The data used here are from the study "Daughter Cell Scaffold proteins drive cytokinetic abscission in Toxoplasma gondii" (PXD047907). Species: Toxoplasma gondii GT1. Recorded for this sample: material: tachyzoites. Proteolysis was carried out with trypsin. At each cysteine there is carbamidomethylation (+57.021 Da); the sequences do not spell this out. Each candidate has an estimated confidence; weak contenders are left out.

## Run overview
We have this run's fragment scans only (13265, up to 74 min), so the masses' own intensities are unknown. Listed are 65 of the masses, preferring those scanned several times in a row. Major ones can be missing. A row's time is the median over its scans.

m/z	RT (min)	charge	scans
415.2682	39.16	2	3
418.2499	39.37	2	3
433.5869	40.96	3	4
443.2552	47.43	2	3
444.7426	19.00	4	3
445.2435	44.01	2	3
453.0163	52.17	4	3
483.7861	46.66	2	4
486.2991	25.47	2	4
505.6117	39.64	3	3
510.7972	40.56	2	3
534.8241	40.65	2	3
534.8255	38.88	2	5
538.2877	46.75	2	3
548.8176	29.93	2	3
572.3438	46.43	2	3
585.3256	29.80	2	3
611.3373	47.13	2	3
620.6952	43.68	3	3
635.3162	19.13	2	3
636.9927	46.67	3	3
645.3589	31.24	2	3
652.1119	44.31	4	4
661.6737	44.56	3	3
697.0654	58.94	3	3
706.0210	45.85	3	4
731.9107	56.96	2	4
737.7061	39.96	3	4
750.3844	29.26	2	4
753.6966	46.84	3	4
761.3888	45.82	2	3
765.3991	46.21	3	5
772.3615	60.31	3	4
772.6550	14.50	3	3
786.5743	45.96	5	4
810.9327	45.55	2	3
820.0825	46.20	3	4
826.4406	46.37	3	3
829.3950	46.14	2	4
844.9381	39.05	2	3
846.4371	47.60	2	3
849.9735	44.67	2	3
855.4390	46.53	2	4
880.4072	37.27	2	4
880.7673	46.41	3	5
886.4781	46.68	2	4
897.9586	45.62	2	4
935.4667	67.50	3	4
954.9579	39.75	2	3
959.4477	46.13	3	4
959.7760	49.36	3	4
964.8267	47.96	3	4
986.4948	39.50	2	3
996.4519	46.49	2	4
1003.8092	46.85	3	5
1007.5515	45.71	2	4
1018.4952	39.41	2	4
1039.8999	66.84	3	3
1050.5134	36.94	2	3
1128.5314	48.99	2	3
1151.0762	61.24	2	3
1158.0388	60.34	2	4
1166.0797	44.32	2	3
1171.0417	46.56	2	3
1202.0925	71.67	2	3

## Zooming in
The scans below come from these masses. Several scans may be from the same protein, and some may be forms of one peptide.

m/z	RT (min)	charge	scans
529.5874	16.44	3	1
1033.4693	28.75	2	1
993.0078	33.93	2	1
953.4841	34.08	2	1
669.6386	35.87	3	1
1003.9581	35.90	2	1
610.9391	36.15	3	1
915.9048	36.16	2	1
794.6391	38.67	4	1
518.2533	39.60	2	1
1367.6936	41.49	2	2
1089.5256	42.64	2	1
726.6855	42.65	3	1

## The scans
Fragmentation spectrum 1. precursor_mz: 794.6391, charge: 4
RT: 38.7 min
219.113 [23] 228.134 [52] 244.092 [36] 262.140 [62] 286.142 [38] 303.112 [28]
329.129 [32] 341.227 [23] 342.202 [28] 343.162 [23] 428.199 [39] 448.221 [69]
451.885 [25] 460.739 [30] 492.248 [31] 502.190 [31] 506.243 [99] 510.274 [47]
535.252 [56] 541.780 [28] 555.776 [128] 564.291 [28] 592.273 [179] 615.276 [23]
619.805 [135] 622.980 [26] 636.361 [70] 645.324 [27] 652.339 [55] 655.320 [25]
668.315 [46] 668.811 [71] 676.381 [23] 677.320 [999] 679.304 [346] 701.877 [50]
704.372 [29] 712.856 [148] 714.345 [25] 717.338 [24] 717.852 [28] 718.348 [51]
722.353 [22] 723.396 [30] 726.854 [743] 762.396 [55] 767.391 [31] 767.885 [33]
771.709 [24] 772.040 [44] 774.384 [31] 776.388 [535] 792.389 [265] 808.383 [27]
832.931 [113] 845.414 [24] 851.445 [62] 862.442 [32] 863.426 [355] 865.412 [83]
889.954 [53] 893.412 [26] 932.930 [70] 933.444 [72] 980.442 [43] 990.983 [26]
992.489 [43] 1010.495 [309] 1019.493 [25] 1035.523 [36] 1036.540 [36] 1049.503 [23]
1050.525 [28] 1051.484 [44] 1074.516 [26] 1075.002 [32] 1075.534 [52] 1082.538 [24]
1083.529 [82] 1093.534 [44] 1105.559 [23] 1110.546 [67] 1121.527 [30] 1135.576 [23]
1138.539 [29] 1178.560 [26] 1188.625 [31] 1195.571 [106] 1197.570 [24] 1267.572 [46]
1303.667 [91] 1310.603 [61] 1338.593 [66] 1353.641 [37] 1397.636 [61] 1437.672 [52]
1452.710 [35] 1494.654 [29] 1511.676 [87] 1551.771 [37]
Fragment assignments: y2 +DK = 262.140 | y3 +W = 448.221 | y4 +S = 535.252 | y5 +G = 592.273 | y6 +S = 679.304 | y7 +L = 792.389 | y8 +A = 863.426 | y9 +F = 1010.495 | y11 +GQ = 1195.571 | y12 +D = 1310.603 | y13 +S = 1397.636 | y14 +N = 1511.676 | b3 +RAL = 341.227 | b6 +TGH = 636.361 | b7 +S = 723.396 | b8 +Q = 851.445 | b9(2+) +C = 506.243 | b10 +V = 1110.546 | b10(2+) = 555.776 | b11(2+) +Q = 619.805 | b12 +D = 1353.641 | b12(2+) = 677.320 | b12(3+) = 451.885 | b13 +V = 1452.710 | b13(2+) = 726.854 | b14 +V = 1551.771 | b14(2+) = 776.388 | b15(2+) +I = 832.931 | b16(2+) +N = 889.954 | b18(2+) +SD = 990.983 | b19(2+) +G = 1019.493 | b20(2+) +Q = 1083.529 | b21(3+) +F = 771.709 | y7-18 = 774.384 | y8-18 = 845.414 | y9-18 = 992.489 | y10-17 = 1121.527 | y11-17 = 1178.560 | y14-17 = 1494.654 | b12-18(2+) = 668.315 | b12-17(2+) = 668.811 | b13-18(2+) = 717.852 | b13-17(2+) = 718.348 | b14-18(2+) = 767.391 | b20-18(2+) = 1074.516 | b20-17(2+) = 1075.002 | internal-FA = 219.113 | internal-VQ = 228.134 | internal-QD = 244.092 | internal-VQD = 343.162 | b21(3+) 13C = 772.040
Best match: RALTGHSQCVQDVVINSDGQFALSGSWDK
Confidence: 99%
Not ruled out: none close
From: Guanine nucleotide-binding protein (TGGT1_216880, A0A125YYR8)

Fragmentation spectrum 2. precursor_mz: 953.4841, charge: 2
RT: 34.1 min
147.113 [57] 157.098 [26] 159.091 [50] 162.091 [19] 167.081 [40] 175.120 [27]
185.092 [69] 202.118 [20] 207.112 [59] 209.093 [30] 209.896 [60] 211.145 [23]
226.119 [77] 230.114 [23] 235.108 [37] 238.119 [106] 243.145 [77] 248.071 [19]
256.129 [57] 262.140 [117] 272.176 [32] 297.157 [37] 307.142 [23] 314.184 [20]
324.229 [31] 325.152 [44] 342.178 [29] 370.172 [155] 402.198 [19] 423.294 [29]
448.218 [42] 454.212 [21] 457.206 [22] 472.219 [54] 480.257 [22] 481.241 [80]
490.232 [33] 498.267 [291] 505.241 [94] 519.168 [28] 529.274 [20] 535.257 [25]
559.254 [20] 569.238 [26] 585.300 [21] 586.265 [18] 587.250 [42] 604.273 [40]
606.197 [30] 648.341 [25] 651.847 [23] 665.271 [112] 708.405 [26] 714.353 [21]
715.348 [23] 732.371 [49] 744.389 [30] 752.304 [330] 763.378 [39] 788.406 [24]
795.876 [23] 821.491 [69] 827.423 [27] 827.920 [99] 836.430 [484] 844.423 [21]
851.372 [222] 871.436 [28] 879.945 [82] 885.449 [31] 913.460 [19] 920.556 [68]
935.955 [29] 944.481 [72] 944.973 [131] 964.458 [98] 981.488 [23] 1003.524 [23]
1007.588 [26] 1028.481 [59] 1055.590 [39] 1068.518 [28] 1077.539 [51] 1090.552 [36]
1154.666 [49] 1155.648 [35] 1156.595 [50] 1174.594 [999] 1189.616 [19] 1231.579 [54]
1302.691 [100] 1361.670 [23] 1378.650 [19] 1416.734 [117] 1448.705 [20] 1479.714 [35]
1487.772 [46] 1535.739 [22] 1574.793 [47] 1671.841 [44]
Fragment assignments: y1 +K = 147.113 | y2 +D = 262.140 | y3 +W = 448.218 | y4 +G = 505.241 | y5 +C = 665.271 | y6 +S = 752.304 | y7 +V = 851.372 | y8 +I = 964.458 | y9 +L = 1077.539 | y10 +P = 1174.594 | y11 +K = 1302.691 | y11(2+) = 651.847 | y12 +N = 1416.734 | y13 +A = 1487.772 | y13(2+) = 744.389 | y14 +S = 1574.793 | y15 +P = 1671.841 | y15(2+) = 836.430 | y16(2+) +S = 879.945 | b2 +FS = 235.108 | b5 +PSA = 490.232 | b6 +N = 604.273 | b7 +K = 732.371 | b10 +PLI = 1055.590 | b11 +V = 1154.666 | y15-18(2+) = 827.423 | y15-17(2+) = 827.920 | b5-18 = 472.219 | b6-18 = 586.265 | b6-17 = 587.250 | b7-18 = 714.353 | b7-17 = 715.348 | a2 = 207.112 | precursor-18(2+) = 944.481 | precursor-17(2+) = 944.973 | internal-SP-28 = 157.098 | internal-SP-18 = 167.081 | internal-SP = 185.092 | internal-PL = 211.145 | internal-PSA-18 = 238.119 | internal-NK = 243.145 | internal-SC = 248.071 | internal-PSA = 256.129 | internal-ANK = 314.184 | internal-PLI = 324.229 | internal-PSAN = 370.172 | internal-PLIV = 423.294 | internal-PSANK = 498.267 | internal-CGWD = 519.168 | imm. W = 159.091
Best match: FSPSANKPLIVSCGWDK
Confidence: 99%
Not ruled out: none close
From: Guanine nucleotide-binding protein (TGGT1_216880, A0A125YYR8)

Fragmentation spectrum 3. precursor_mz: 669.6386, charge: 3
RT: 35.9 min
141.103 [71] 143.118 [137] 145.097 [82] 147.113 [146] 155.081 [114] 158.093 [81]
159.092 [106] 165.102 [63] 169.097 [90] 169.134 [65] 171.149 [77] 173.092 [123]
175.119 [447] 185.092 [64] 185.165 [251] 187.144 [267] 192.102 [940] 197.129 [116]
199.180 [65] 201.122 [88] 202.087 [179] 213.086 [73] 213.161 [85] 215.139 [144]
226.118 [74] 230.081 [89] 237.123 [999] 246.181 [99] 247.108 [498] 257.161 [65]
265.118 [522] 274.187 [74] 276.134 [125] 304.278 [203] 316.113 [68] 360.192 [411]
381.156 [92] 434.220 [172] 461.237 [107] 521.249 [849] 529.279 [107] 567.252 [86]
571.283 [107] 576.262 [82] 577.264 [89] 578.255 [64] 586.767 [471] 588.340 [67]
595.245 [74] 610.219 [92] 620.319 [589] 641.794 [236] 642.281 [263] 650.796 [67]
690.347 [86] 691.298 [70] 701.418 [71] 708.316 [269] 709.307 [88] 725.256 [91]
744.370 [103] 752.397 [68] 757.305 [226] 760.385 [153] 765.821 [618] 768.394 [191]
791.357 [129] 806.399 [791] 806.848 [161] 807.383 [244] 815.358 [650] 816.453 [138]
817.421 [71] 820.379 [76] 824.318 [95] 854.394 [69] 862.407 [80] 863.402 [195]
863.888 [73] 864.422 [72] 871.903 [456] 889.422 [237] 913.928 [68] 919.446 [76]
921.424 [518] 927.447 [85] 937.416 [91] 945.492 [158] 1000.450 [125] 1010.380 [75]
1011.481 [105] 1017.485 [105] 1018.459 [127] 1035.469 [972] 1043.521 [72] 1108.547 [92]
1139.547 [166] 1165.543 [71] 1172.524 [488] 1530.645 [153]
Fragment assignments: y1 +R = 175.119 | y2 +V = 274.187 | y3 +C = 434.220 | y4 +S = 521.249 | y5 +V = 620.319 | y6 +W = 806.399 | y7 +D = 921.424 | y8 +N = 1035.469 | y9 +H = 1172.524 | y9(2+) = 586.767 | y10(2+) +Q = 650.796 | y11(2+) +D = 708.316 | y12 +D = 1530.645 | y12(2+) = 765.821 | y13(2+) +V = 815.358 | y14(2+) +I = 871.903 | b2 +YT = 265.118 | y1-17 = 158.093 | y2-17 = 257.161 | y9-17(2+) = 578.255 | y10-18(2+) = 641.794 | y10-17(2+) = 642.281 | y12-17(2+) = 757.305 | y13-17(2+) = 806.848 | b2-18 = 247.108 | b3-18 = 360.192 | a2 = 237.123 | internal-IV-28 = 185.165 | internal-TI-28 = 187.144 | internal-TI-18 = 197.129 | internal-IV = 213.161 | internal-TI = 215.139 | imm. W = 159.092
Best match: YTIVDDQHNDWVSCVR
Confidence: 99%
Not ruled out: none close
From: Guanine nucleotide-binding protein (TGGT1_216880, A0A125YYR8)

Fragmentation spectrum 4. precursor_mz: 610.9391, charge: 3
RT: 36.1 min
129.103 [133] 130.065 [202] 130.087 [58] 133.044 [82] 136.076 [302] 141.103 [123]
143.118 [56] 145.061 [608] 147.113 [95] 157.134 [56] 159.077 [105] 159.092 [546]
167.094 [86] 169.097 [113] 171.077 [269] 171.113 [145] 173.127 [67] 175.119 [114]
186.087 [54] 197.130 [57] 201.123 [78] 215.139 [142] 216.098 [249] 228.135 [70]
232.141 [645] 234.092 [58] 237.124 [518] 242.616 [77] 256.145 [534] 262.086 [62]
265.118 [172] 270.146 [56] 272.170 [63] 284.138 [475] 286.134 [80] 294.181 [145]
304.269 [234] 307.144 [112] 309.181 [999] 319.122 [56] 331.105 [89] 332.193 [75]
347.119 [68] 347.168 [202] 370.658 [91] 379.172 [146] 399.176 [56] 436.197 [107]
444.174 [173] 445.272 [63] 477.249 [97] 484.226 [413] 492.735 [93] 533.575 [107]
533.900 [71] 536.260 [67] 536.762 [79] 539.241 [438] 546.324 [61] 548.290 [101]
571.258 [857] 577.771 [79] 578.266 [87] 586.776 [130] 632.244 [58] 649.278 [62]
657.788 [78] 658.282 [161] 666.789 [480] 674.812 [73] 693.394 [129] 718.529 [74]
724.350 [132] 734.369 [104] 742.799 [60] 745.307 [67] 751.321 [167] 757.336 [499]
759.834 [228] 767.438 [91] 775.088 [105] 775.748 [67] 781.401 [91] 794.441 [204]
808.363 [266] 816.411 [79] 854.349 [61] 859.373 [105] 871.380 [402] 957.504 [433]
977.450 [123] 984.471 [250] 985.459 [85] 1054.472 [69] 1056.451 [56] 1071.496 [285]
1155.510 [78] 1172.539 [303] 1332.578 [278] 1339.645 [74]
Fragment assignments: y1 +R = 175.119 | y2 +G = 232.141 | y3 +D = 347.168 | y4 +H = 484.226 | y4(2+) = 242.616 | y5 +S = 571.258 | y5(2+) = 286.134 | y6 +W = 757.336 | y6(2+) = 379.172 | y7 +N = 871.380 | y7(2+) = 436.197 | y8 +L = 984.471 | y8(2+) = 492.735 | y9 +S = 1071.496 | y10 +T = 1172.539 | y10(2+) = 586.776 | y11 +C = 1332.578 | y11(2+) = 666.789 | y12(2+) +W = 759.834 | y13(2+) +P = 808.363 | y13(3+) = 539.241 | b2 +SG = 145.061 | b3 +A = 216.098 | y6-17(2+) = 370.658 | y7-17 = 854.349 | y9-17 = 1054.472 | y10-17 = 1155.510 | y10-18(2+) = 577.771 | y10-17(2+) = 578.266 | y11-18(2+) = 657.788 | y11-17(2+) = 658.282 | y12-17(2+) = 751.321 | b10-18 = 1056.451 | internal-AP-28 = 141.103 | internal-AP = 169.097 | internal-SL-28 = 173.127 | internal-SL = 201.123 | internal-LN = 228.135 | internal-CT-28 = 234.092 | internal-PW-28 = 256.145 | internal-CT = 262.086 | internal-PW = 284.138 | internal-WC-28 = 319.122 | internal-WC = 347.119 | imm. C(cam) = 133.044 | imm. W = 159.092
Best match: SGAPWCTSLNWSHDGR
Confidence: 99%
Not ruled out: none close
From: Guanine nucleotide-binding protein (TGGT1_216880, A0A125YYR8)

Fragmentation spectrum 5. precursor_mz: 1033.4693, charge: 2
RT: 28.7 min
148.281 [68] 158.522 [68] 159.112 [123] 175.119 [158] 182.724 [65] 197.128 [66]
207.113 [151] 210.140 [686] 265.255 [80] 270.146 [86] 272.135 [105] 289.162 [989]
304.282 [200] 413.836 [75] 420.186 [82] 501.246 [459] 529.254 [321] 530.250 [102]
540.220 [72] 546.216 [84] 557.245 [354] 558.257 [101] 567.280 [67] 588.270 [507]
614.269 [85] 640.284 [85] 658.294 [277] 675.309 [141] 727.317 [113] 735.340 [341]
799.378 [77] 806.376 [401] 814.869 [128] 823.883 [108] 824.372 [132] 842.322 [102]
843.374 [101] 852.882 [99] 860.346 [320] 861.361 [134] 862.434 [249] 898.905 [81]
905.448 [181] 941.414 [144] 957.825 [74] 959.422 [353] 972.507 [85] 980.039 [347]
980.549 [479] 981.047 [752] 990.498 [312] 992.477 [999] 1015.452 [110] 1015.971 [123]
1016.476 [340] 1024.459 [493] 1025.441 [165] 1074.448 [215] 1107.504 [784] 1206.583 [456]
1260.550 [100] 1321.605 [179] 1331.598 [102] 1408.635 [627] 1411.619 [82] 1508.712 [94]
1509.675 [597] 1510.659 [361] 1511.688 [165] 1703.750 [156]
Fragment assignments: y1 +R = 175.119 | y2 +N = 289.162 | y4 +PD = 501.246 | y5 +S = 588.270 | y6 +F = 735.340 | y7 +A = 806.376 | y8 +V = 905.448 | y9 +S = 992.477 | y10 +N[+0.9840] = 1107.504 | y11 +V = 1206.583 | y12 +D = 1321.605 | y13 +S = 1408.635 | y14 +T = 1509.675 | y15(2+) +H = 823.883 | y16 +G = 1703.750 | b4 = 420.186 | b5 +H = 557.245 | b6 +T = 658.294 | b8 +SD = 860.346 | b9 +V = 959.422 | b10 +N[+0.9840] = 1074.448 | b12 +SV = 1260.550 | b13 +A = 1331.598 | y2-17 = 272.135 | y15-18(2+) = 814.869 | y16-18(2+) = 843.374 | b5-17 = 540.220 | b6-18 = 640.284 | b7-18 = 727.317 | b9-18 = 941.414 | a2 = 207.113 | a5 = 529.254 | precursor-18(2+) = 1024.459
Best match: SFQGHTSDVN[+0.9840]SVAFSPDNR
Confidence: 99%
Not ruled out: none close
From: Guanine nucleotide-binding protein (TGGT1_216880, A0A125YYR8)

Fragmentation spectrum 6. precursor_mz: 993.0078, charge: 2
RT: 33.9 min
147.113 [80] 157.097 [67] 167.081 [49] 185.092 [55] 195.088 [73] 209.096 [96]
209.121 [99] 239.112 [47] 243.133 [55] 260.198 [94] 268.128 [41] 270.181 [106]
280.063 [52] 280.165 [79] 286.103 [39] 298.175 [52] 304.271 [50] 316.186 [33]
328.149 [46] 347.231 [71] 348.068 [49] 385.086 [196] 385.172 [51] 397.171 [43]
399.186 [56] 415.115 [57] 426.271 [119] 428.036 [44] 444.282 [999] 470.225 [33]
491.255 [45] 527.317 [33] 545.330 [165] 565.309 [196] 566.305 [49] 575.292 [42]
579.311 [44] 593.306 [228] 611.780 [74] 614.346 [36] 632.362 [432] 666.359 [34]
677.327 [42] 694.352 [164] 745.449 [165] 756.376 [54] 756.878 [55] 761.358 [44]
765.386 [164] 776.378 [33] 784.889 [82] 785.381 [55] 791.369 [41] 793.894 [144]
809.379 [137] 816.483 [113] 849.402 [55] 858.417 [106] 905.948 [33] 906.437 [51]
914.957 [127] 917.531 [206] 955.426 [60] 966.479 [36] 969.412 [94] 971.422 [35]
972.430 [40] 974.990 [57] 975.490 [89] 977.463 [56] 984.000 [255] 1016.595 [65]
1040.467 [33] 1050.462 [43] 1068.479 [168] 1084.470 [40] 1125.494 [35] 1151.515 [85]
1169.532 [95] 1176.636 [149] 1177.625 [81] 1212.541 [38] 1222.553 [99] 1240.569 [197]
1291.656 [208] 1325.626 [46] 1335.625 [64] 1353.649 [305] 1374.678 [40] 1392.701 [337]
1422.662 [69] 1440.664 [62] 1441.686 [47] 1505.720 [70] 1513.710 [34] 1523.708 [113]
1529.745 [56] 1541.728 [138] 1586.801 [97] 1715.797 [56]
Fragment assignments: y1 +K = 147.113 | y2 +L = 260.198 | y3 +S = 347.231 | y4 +P = 444.282 | y5 +T = 545.330 | y6 +S = 632.362 | y7 +I = 745.449 | y8 +A = 816.483 | y9 +T = 917.531 | y10 +V = 1016.595 | y11 +C = 1176.636 | y12 +D = 1291.656 | y13 +T = 1392.701 | y14(2+) +H = 765.386 | y15 +G = 1586.801 | y15(2+) = 793.894 | y16(2+) +E = 858.417 | y17(2+) +L = 914.957 | b2 +GV = 157.097 | b3 +L = 270.181 | b6 +EGH = 593.306 | b7 +T = 694.352 | b8 +D = 809.379 | b9 +C = 969.412 | b10 +V = 1068.479 | b11 +T = 1169.532 | b12 +A = 1240.569 | b13 +I = 1353.649 | b13(2+) = 677.327 | b15 +ST = 1541.728 | y4-18 = 426.271 | y5-18 = 527.317 | y6-18 = 614.346 | y14-18(2+) = 756.376 | y14-17(2+) = 756.878 | y15-18(2+) = 784.889 | y15-17(2+) = 785.381 | y17-18(2+) = 905.948 | y17-17(2+) = 906.437 | b6-18 = 575.292 | b8-18 = 791.369 | b10-18 = 1050.462 | b11-18 = 1151.515 | b12-18 = 1222.553 | b12-18(2+) = 611.780 | b13-18 = 1335.625 | b14-18 = 1422.662 | b15-18 = 1523.708 | a6 = 565.309 | a7 = 666.359 | precursor-18(2+) = 984.000 | internal-PS-18 = 167.081 | internal-PS = 185.092 | internal-GH = 195.088 | internal-HT = 239.112 | internal-LE = 243.133 | internal-PSL-18 = 280.165 | internal-PSL = 298.175
Best match: GVLEGHTDCVTAISTPSLK
Confidence: 99%
Not ruled out: none close
From: Guanine nucleotide-binding protein (TGGT1_216880, A0A125YYR8)

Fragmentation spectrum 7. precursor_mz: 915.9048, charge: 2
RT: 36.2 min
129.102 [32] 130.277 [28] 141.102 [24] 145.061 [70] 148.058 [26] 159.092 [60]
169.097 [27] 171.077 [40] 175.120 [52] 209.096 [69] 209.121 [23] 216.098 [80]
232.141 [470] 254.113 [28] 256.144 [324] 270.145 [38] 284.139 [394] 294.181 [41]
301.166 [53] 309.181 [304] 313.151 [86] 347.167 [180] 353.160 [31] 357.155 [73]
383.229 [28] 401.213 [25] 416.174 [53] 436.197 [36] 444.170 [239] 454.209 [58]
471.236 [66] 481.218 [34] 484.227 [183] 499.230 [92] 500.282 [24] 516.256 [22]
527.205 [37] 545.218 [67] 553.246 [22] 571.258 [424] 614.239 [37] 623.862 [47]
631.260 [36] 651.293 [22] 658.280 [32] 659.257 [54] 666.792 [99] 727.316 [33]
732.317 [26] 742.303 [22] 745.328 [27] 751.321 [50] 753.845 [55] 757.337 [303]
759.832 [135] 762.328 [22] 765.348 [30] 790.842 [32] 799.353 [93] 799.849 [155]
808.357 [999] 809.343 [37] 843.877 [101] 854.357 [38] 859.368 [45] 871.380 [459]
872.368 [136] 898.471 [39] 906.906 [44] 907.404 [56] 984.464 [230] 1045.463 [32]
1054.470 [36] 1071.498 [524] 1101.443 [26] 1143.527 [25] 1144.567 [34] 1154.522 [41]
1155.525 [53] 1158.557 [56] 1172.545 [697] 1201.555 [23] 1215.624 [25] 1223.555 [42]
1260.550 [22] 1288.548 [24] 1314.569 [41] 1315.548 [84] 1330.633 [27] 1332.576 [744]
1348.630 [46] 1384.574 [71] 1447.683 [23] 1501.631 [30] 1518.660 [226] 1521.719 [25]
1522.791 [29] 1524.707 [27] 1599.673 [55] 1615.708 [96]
Same neutral mass as scan 4, at another charge and at about the same time. Shared peaks include that scan's y7, y8, y9, y10, y11, y11(2+), y12(2+) and y13(2+).
Fragment assignments: y1 +R = 175.120 | y2 +G = 232.141 | y3 +D = 347.167 | y4 +H = 484.227 | y5 +S = 571.258 | y6 +W = 757.337 | y7 +N = 871.380 | y8 +L = 984.464 | y9 +S = 1071.498 | y10 +T = 1172.545 | y11 +C = 1332.576 | y11(2+) = 666.792 | y12 +W = 1518.660 | y12(2+) = 759.832 | y13 +P = 1615.708 | y13(2+) = 808.357 | y14(2+) +A = 843.877 | b2 +SG = 145.061 | b3 +A = 216.098 | b4 +P = 313.151 | b5 +W = 499.230 | b6 +C = 659.257 | b11 = 1260.550 | b14 +SHD = 1599.673 | y5-18 = 553.246 | y7-17 = 854.357 | y9-17 = 1054.470 | y10-17 = 1155.525 | y11-18 = 1314.569 | y11-17 = 1315.548 | y11-17(2+) = 658.280 | y12-17 = 1501.631 | y12-17(2+) = 751.321 | y13-18(2+) = 799.353 | y13-17(2+) = 799.849 | b5-18 = 481.218 | b7-18 = 742.303 | a5 = 471.236 | precursor-18(2+) = 906.906 | internal-AP-28 = 141.102 | internal-AP = 169.097 | internal-PW-28 = 256.144 | internal-PW = 284.139 | internal-PWC = 444.170 | internal-PWCT = 545.218 | imm. W = 159.092 | precursor-18(2+) 13C = 907.404
Best match: SGAPWCTSLNWSHDGR
Confidence: 99%
Not ruled out: none close
From: Guanine nucleotide-binding protein (TGGT1_216880, A0A125YYR8)

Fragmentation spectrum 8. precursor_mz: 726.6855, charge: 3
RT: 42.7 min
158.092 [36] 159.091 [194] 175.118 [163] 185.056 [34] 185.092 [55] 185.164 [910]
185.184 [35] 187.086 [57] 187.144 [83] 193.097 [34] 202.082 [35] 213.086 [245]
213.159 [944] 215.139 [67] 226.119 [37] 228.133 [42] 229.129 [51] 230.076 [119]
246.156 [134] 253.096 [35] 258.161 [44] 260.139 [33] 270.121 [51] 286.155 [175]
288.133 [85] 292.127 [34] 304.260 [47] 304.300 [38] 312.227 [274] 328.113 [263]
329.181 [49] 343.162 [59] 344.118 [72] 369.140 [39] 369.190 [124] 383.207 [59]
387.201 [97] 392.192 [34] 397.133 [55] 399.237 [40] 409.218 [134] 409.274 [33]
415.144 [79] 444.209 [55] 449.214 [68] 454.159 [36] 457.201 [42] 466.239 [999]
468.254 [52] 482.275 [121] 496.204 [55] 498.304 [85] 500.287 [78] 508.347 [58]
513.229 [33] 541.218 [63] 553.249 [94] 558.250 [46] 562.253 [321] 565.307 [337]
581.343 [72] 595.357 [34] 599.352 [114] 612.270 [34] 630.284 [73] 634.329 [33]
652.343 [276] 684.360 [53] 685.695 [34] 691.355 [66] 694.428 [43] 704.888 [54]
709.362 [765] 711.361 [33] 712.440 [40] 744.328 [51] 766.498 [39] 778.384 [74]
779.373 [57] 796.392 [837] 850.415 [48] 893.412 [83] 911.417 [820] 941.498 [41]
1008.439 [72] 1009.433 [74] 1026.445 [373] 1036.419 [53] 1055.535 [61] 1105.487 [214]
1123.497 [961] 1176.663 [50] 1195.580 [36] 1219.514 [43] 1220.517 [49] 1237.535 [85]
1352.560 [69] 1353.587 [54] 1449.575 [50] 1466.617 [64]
Fragment assignments: y1 +R = 175.118 | y2 +A = 246.156 | y3 +Y = 409.218 | y4 +G = 466.239 | y5 +V = 565.307 | y6 +S = 652.343 | y7 +G = 709.362 | y8 +S = 796.392 | y9 +D = 911.417 | y10 +D = 1026.445 | y11 +P = 1123.497 | y11(2+) = 562.253 | y12 +N = 1237.535 | y13 +D = 1352.560 | y14 +N = 1466.617 | b2 +VI = 213.159 | b3 +V = 312.227 | b4 +W = 498.304 | b5 +T = 599.352 | b6 +L = 712.440 | b8 +ND = 941.498 | y1-17 = 158.092 | y2-17 = 229.129 | y3-17 = 392.192 | y4-17 = 449.214 | y6-18 = 634.329 | y7-18 = 691.355 | y8-18 = 778.384 | y9-18 = 893.412 | y10-18 = 1008.439 | y11-18 = 1105.487 | y11-18(2+) = 553.249 | y12-17 = 1220.517 | y14-17 = 1449.575 | b5-18 = 581.343 | b6-18 = 694.428 | a2 = 185.164 | internal-PD-28 = 185.092 | internal-TL-28 = 187.144 | internal-ND-28 = 202.082 | internal-PD = 213.086 | internal-TL = 215.139 | internal-LN = 228.133 | internal-ND = 230.076 | internal-VW-28 = 258.161 | internal-WT-28 = 260.139 | internal-WT-18 = 270.121 | internal-VW = 286.155 | internal-WT = 288.133 | internal-GYA = 292.127 | internal-PDD = 328.113 | internal-TLN = 329.181 | internal-LND = 343.162 | internal-NDN = 344.118 | internal-VWT-18 = 369.190 | internal-VWT = 387.201 | internal-IVW = 399.237 | internal-PDDS = 415.144 | internal-TLND = 444.209 | internal-LNDN = 457.201 | internal-IVWT = 500.287 | imm. W = 159.091
Best match: VIVWTLNDNPDDSGSVGYAR
Confidence: 99%
Not ruled out: none close
From: Guanine nucleotide-binding protein (TGGT1_216880, A0A125YYR8)

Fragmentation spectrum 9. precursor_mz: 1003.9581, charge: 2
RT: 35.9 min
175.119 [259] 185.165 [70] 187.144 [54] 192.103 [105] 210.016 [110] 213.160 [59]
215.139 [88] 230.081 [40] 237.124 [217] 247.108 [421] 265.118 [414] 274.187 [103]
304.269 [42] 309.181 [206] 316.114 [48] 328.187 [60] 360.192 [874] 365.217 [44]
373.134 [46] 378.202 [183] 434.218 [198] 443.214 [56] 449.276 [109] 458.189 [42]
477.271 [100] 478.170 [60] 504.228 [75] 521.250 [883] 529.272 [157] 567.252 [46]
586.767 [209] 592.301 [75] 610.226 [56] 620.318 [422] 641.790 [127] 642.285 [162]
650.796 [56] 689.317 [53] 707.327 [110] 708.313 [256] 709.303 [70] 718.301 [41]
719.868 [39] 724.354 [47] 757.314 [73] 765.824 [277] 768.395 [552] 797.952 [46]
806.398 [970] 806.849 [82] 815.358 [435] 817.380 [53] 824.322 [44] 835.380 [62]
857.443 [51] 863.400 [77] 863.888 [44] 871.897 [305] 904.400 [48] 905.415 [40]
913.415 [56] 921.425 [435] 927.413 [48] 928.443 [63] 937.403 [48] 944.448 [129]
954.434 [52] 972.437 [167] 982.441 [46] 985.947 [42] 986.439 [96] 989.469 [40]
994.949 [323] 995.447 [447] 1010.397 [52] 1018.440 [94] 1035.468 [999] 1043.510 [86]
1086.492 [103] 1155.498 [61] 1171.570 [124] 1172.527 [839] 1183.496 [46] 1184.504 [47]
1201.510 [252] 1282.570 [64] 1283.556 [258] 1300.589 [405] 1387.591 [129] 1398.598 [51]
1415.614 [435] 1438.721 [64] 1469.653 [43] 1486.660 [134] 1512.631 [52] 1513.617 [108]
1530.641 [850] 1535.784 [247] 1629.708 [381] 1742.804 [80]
The same neutral mass as scan 3, at another charge and at about the same time. Shared peaks include that scan's y9, y9(2+), y10(2+), y11(2+), y12, y12(2+), y13(2+) and y14(2+).
Fragment assignments: y1 +R = 175.119 | y2 +V = 274.187 | y3 +C = 434.218 | y4 +S = 521.250 | y5 +V = 620.318 | y6 +W = 806.398 | y7 +D = 921.425 | y8 +N = 1035.468 | y9 +H = 1172.527 | y9(2+) = 586.767 | y10 +Q = 1300.589 | y10(2+) = 650.796 | y11 +D = 1415.614 | y11(2+) = 708.313 | y12 +D = 1530.641 | y12(2+) = 765.824 | y13 +V = 1629.708 | y13(2+) = 815.358 | y14 +I = 1742.804 | y14(2+) = 871.897 | b2 +YT = 265.118 | b3 +I = 378.202 | b4 +V = 477.271 | b5 +D = 592.301 | b6 +D = 707.327 | b7 +Q = 835.380 | b8 +H = 972.437 | b9 +N = 1086.492 | b10 +D = 1201.510 | b11 +W = 1387.591 | b12 +V = 1486.660 | y4-17 = 504.228 | y7-17 = 904.400 | y8-17 = 1018.440 | y9-17 = 1155.498 | y10-18 = 1282.570 | y10-17 = 1283.556 | y10-18(2+) = 641.790 | y10-17(2+) = 642.285 | y11-17 = 1398.598 | y12-18 = 1512.631 | y12-17 = 1513.617 | y12-17(2+) = 757.314 | y13-17(2+) = 806.849 | y15-18(2+) = 913.415 | b2-18 = 247.108 | b3-18 = 360.192 | b6-18 = 689.317 | b7-18 = 817.380 | b8-18 = 954.434 | b10-18 = 1183.496 | a2 = 237.124 | a4 = 449.276 | a8 = 944.448 | precursor-18(2+) = 994.949 | precursor-17(2+) = 995.447 | internal-IV-28 = 185.165 | internal-TI-28 = 187.144 | internal-IV = 213.160 | internal-TI = 215.139 | internal-IVD = 328.187 | internal-IVDD = 443.214 | internal-VDDQ = 458.189 | b10-18 13C = 1184.504
Best match: YTIVDDQHNDWVSCVR
Confidence: 99%
Not ruled out: none close
From: Guanine nucleotide-binding protein (TGGT1_216880, A0A125YYR8)

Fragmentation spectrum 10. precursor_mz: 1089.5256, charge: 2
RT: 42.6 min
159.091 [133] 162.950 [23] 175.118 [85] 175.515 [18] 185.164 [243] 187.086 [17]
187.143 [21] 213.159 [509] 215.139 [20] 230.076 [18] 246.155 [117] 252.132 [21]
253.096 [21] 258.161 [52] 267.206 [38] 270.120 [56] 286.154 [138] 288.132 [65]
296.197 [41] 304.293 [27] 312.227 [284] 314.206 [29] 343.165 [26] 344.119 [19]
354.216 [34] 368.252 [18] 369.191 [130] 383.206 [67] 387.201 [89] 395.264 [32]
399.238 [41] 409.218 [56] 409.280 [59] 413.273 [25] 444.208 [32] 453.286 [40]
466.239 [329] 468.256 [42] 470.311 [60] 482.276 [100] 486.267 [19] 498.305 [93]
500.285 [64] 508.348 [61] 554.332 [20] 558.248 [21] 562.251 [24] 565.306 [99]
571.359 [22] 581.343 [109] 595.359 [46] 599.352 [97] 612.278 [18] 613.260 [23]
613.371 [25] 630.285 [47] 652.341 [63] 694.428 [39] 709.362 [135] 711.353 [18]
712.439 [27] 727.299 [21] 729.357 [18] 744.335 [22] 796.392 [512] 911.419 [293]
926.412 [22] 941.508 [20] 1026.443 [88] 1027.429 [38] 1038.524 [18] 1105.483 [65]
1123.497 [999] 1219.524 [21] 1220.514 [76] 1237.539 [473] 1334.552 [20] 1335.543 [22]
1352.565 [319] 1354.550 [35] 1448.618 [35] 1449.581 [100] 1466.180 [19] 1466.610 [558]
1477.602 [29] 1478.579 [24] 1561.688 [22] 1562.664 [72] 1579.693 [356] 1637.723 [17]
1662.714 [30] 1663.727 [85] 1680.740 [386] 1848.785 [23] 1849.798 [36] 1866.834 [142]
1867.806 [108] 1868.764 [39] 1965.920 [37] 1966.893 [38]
The same neutral mass as scan 8, in a different charge state and at about the same time. Recurring here: that scan's y8, y9, y10, y11, y11(2+), y12, y13 and y14.
Fragment assignments: y1 +R = 175.118 | y2 +A = 246.155 | y3 +Y = 409.218 | y4 +G = 466.239 | y5 +V = 565.306 | y6 +S = 652.341 | y7 +G = 709.362 | y8 +S = 796.392 | y9 +D = 911.419 | y10 +D = 1026.443 | y11 +P = 1123.497 | y11(2+) = 562.251 | y12 +N = 1237.539 | y13 +D = 1352.565 | y14 +N = 1466.610 | y15 +L = 1579.693 | y16 +T = 1680.740 | y17 +W = 1866.834 | b2 +VI = 213.159 | b3 +V = 312.227 | b4 +W = 498.305 | b5 +T = 599.352 | b6 +L = 712.439 | b8 +ND = 941.508 | y11-18 = 1105.483 | y12-18 = 1219.524 | y12-17 = 1220.514 | y13-18 = 1334.552 | y13-17 = 1335.543 | y14-17 = 1449.581 | y15-18 = 1561.688 | y15-17 = 1562.664 | y16-17 = 1663.727 | y17-17 = 1849.798 | b5-18 = 581.343 | b6-18 = 694.428 | b9-17 = 1038.524 | a2 = 185.164 | a4 = 470.311 | a5 = 571.359 | internal-TL-28 = 187.143 | internal-TL = 215.139 | internal-ND = 230.076 | internal-VW-28 = 258.161 | internal-VW = 286.154 | internal-WT = 288.132 | internal-NDN = 344.119 | internal-VWT-18 = 369.191 | internal-VWT = 387.201 | internal-IVW = 399.238 | internal-TLND = 444.208 | internal-IVWT = 500.285 | imm. W = 159.091
Best match: VIVWTLNDNPDDSGSVGYAR
Confidence: 99%
Not ruled out: none close
From: Guanine nucleotide-binding protein (TGGT1_216880, A0A125YYR8)

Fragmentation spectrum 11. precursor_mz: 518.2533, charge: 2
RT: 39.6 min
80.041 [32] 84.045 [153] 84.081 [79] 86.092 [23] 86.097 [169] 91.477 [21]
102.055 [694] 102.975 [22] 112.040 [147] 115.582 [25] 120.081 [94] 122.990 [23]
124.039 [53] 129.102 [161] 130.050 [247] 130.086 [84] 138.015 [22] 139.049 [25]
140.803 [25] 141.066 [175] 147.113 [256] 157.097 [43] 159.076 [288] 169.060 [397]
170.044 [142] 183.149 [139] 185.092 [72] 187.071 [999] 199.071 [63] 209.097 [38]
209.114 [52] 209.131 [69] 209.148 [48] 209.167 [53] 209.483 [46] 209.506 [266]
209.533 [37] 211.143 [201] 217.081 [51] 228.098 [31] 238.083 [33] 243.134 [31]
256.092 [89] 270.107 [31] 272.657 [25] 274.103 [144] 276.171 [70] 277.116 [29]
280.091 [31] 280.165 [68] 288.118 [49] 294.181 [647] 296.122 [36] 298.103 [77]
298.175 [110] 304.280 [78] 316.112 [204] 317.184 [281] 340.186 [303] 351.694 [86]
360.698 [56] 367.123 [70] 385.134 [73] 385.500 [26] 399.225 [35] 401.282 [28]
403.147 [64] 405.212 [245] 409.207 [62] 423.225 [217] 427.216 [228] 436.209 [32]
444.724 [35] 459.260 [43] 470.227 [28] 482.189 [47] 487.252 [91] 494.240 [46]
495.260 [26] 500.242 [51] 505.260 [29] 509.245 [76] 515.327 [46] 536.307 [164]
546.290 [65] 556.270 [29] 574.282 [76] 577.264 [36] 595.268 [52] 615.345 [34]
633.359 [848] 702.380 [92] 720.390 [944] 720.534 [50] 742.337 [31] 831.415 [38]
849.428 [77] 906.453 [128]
Fragment assignments: y1 +K = 147.113 | y2 +F = 294.181 | y3 +E = 423.225 | y4 +L = 536.307 | y5 +P = 633.359 | y5(2+) = 317.184 | y6 +S = 720.390 | y6(2+) = 360.698 | y7 +E = 849.428 | y8 +G = 906.453 | b1 +[+42.0106]-S = 130.050 | b2 +G = 187.071 | b3 +E = 316.112 | b4 +S = 403.147 | y1-18 = 129.102 | y1-17 = 130.086 | y2-18 = 276.171 | y3-18 = 405.212 | y5-18 = 615.345 | y6-18 = 702.380 | y6-18(2+) = 351.694 | y8-18(2+) = 444.724 | b2-18 = 169.060 | b3-18 = 298.103 | b4-18 = 385.134 | b5-18 = 482.189 | b6-18 = 595.268 | a1 = 102.055 | a2 = 159.076 | a3 = 288.118 | precursor-18(2+) = 509.245 | internal-SP-28 = 157.097 | internal-PL-28 = 183.149 | internal-SP = 185.092 | internal-ES-18 = 199.071 | internal-PL = 211.143 | internal-ES = 217.081 | internal-LE = 243.134 | internal-GES-18 = 256.092 | internal-GES = 274.103 | internal-EF = 277.116 | internal-SPL-18 = 280.165 | internal-SPL = 298.175 | internal-PLE = 340.186 | internal-ESPL = 427.216 | internal-PLEF = 487.252 | imm. E-18 = 84.045 | imm. K-17 = 84.081 | imm. L/I = 86.097 | imm. F = 120.081
Best match: [+42.0106]-SGESPLEFK
Confidence: 99%
Not ruled out: none close
From: Guanine nucleotide-binding protein (TGGT1_216880, A0A125YYR8)

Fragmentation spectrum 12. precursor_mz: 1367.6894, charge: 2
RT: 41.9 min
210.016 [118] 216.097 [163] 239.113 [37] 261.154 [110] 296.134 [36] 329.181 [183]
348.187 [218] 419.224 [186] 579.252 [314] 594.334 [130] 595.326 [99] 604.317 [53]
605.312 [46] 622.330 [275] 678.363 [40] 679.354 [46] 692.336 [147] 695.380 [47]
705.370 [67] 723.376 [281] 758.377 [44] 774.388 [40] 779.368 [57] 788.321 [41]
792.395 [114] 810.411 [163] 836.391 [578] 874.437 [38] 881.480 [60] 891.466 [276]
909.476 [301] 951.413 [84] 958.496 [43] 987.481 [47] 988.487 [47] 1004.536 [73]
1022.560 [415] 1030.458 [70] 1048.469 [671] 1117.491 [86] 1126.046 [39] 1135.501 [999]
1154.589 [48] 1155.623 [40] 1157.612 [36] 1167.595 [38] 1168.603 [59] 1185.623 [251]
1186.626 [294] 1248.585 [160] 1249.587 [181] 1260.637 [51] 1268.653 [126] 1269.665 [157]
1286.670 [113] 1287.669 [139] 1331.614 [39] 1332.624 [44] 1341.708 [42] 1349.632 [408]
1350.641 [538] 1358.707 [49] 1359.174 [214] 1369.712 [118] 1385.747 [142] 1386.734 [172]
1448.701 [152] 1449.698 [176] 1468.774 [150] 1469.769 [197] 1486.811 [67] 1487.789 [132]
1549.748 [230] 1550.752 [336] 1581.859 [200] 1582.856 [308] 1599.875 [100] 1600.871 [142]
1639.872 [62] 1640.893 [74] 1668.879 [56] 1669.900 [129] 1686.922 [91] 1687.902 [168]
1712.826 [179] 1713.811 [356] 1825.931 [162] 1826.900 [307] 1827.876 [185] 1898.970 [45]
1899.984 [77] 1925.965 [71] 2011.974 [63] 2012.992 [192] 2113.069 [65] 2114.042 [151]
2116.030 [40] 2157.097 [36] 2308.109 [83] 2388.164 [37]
Fragment assignments: y3 +GGK = 261.154 | y4 +S = 348.187 | y5 +A = 419.224 | y6 +C = 579.252 | y7 +L = 692.336 | y8 +S = 779.368 | y9 +G = 836.391 | y10 +D = 951.413 | y11 +P = 1048.469 | y12 +S = 1135.501 | y13 +I = 1248.585 | y14 +T = 1349.632 | y15 +V = 1448.701 | y16 +T = 1549.748 | y17 +Y = 1712.826 | b2 +TN = 216.097 | b3 +L = 329.181 | b6 +VGH = 622.330 | b7 +T = 723.376 | b8 +S = 810.411 | b9 +V = 909.476 | b10 +L = 1022.560 | b11 +Y = 1185.623 | b12 +T = 1286.670 | b13 +V = 1385.747 | b15 +TI = 1599.875 | b18 +SPD = 1898.970 | y11-18 = 1030.458 | y12-18 = 1117.491 | y14-18 = 1331.614 | y24-18 = 2388.164 | b6-18 = 604.317 | b7-18 = 705.370 | b8-18 = 792.395 | b9-18 = 891.466 | b11-17 = 1168.603 | b12-18 = 1268.653 | b14-18 = 1468.774 | b14-17 = 1469.769 | b15-18 = 1581.859 | b15-17 = 1582.856 | b16-18 = 1668.879 | a6 = 594.334 | a7 = 695.380 | a9 = 881.480 | precursor-17(2+) = 1359.174 | internal-HT = 239.113 | internal-GHT = 296.134 | b11 13C = 1186.626 | y13 13C = 1249.587 | b12-18 13C = 1269.665 | b12 13C = 1287.669 | y14-18 13C = 1332.624 | y14 13C = 1350.641 | y15 13C = 1449.698 | y16 13C = 1550.752 | b15 13C = 1600.871 | b18 13C = 1899.984
Best match: TNLVGHTSVLYTVTISPDGSLCASGGK
Confidence: 99%
Not ruled out: none close
From: Guanine nucleotide-binding protein (TGGT1_216880, A0A125YYR8)

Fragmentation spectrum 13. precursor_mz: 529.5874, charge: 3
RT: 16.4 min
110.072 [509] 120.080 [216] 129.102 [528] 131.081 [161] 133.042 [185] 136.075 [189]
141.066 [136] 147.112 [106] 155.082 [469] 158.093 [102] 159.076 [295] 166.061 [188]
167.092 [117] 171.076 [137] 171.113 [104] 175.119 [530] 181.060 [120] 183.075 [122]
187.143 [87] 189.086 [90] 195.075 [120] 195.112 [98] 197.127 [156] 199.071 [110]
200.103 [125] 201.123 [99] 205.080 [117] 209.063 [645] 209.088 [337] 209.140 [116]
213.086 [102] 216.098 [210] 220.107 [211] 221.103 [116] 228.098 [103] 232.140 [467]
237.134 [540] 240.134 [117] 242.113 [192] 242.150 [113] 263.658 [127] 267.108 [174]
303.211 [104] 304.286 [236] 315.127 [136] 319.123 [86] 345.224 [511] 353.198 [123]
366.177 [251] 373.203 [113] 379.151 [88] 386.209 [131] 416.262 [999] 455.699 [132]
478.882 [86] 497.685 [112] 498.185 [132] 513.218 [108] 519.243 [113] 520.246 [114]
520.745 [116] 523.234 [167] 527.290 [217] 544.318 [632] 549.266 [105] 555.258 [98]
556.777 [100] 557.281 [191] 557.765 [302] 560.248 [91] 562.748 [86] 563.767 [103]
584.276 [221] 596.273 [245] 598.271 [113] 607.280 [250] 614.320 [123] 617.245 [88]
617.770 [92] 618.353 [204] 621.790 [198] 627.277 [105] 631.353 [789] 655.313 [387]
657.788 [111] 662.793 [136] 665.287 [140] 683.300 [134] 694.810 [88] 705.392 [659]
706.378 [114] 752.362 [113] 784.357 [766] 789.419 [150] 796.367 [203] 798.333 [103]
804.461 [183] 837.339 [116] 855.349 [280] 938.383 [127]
Fragment assignments: y1 +R = 175.119 | y2 +G = 232.140 | y3 +L = 345.224 | y4 +A = 416.262 | y5 +Q = 544.318 | y6 +S = 631.353 | y8 +GT = 789.419 | b2 +VH = 237.134 | b3 +E = 366.177 | b5 +TE = 596.273 | b6 +S = 683.300 | b7 +D = 798.333 | b8 +G = 855.349 | y1-17 = 158.093 | y5-17 = 527.290 | y6-17 = 614.320 | y8-18(2+) = 386.209 | b6-18 = 665.287 | b8-18 = 837.339 | b9-18 = 938.383 | b10-18(2+) = 513.218 | a2 = 209.140 | internal-ALG = 242.150 | imm. H = 110.072
Best match: VHETESDGTSQALGR
Confidence: 99%
Not ruled out: none close
From: tRNA-guanine(15) transglycosylase-like domain-containing protein (TGGT1_292320, S7W3Z2)

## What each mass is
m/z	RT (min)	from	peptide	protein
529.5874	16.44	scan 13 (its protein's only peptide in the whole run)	VHETESDGTSQALGR	tRNA-guanine(15) transglycosylase-like domain-containing protein (S7W3Z2) (rests on one peptide)
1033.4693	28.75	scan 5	SFQGHTSDVN[+0.9840]SVAFSPDNR	Guanine nucleotide-binding protein (A0A125YYR8)
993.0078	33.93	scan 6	GVLEGHTDCVTAISTPSLK	Guanine nucleotide-binding protein (A0A125YYR8)
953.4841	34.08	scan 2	FSPSANKPLIVSCGWDK	Guanine nucleotide-binding protein (A0A125YYR8)
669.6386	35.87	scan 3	YTIVDDQHNDWVSCVR	Guanine nucleotide-binding protein (A0A125YYR8)
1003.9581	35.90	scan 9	YTIVDDQHNDWVSCVR	Guanine nucleotide-binding protein (A0A125YYR8)
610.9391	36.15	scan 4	SGAPWCTSLNWSHDGR	Guanine nucleotide-binding protein (A0A125YYR8)
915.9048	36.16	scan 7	SGAPWCTSLNWSHDGR	Guanine nucleotide-binding protein (A0A125YYR8)
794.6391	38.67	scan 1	RALTGHSQCVQDVVINSDGQFALSGSWDK	Guanine nucleotide-binding protein (A0A125YYR8)
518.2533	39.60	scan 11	[+42.0106]-SGESPLEFK	Guanine nucleotide-binding protein (A0A125YYR8)
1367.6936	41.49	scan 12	TNLVGHTSVLYTVTISPDGSLCASGGK	Guanine nucleotide-binding protein (A0A125YYR8)
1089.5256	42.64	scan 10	VIVWTLNDNPDDSGSVGYAR	Guanine nucleotide-binding protein (A0A125YYR8)
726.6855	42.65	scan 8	VIVWTLNDNPDDSGSVGYAR	Guanine nucleotide-binding protein (A0A125YYR8)

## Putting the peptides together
- Scans 1, 2, 3, 4, 5, 6, 7, 8, 9, 10, 11 and 12: 9 peptides of Guanine nucleotide-binding protein (TGGT1_216880, A0A125YYR8). These scans cover residues 2-29, 42-90, 105-123, 145-177, 191-217 and 283-298 of its 321 residues.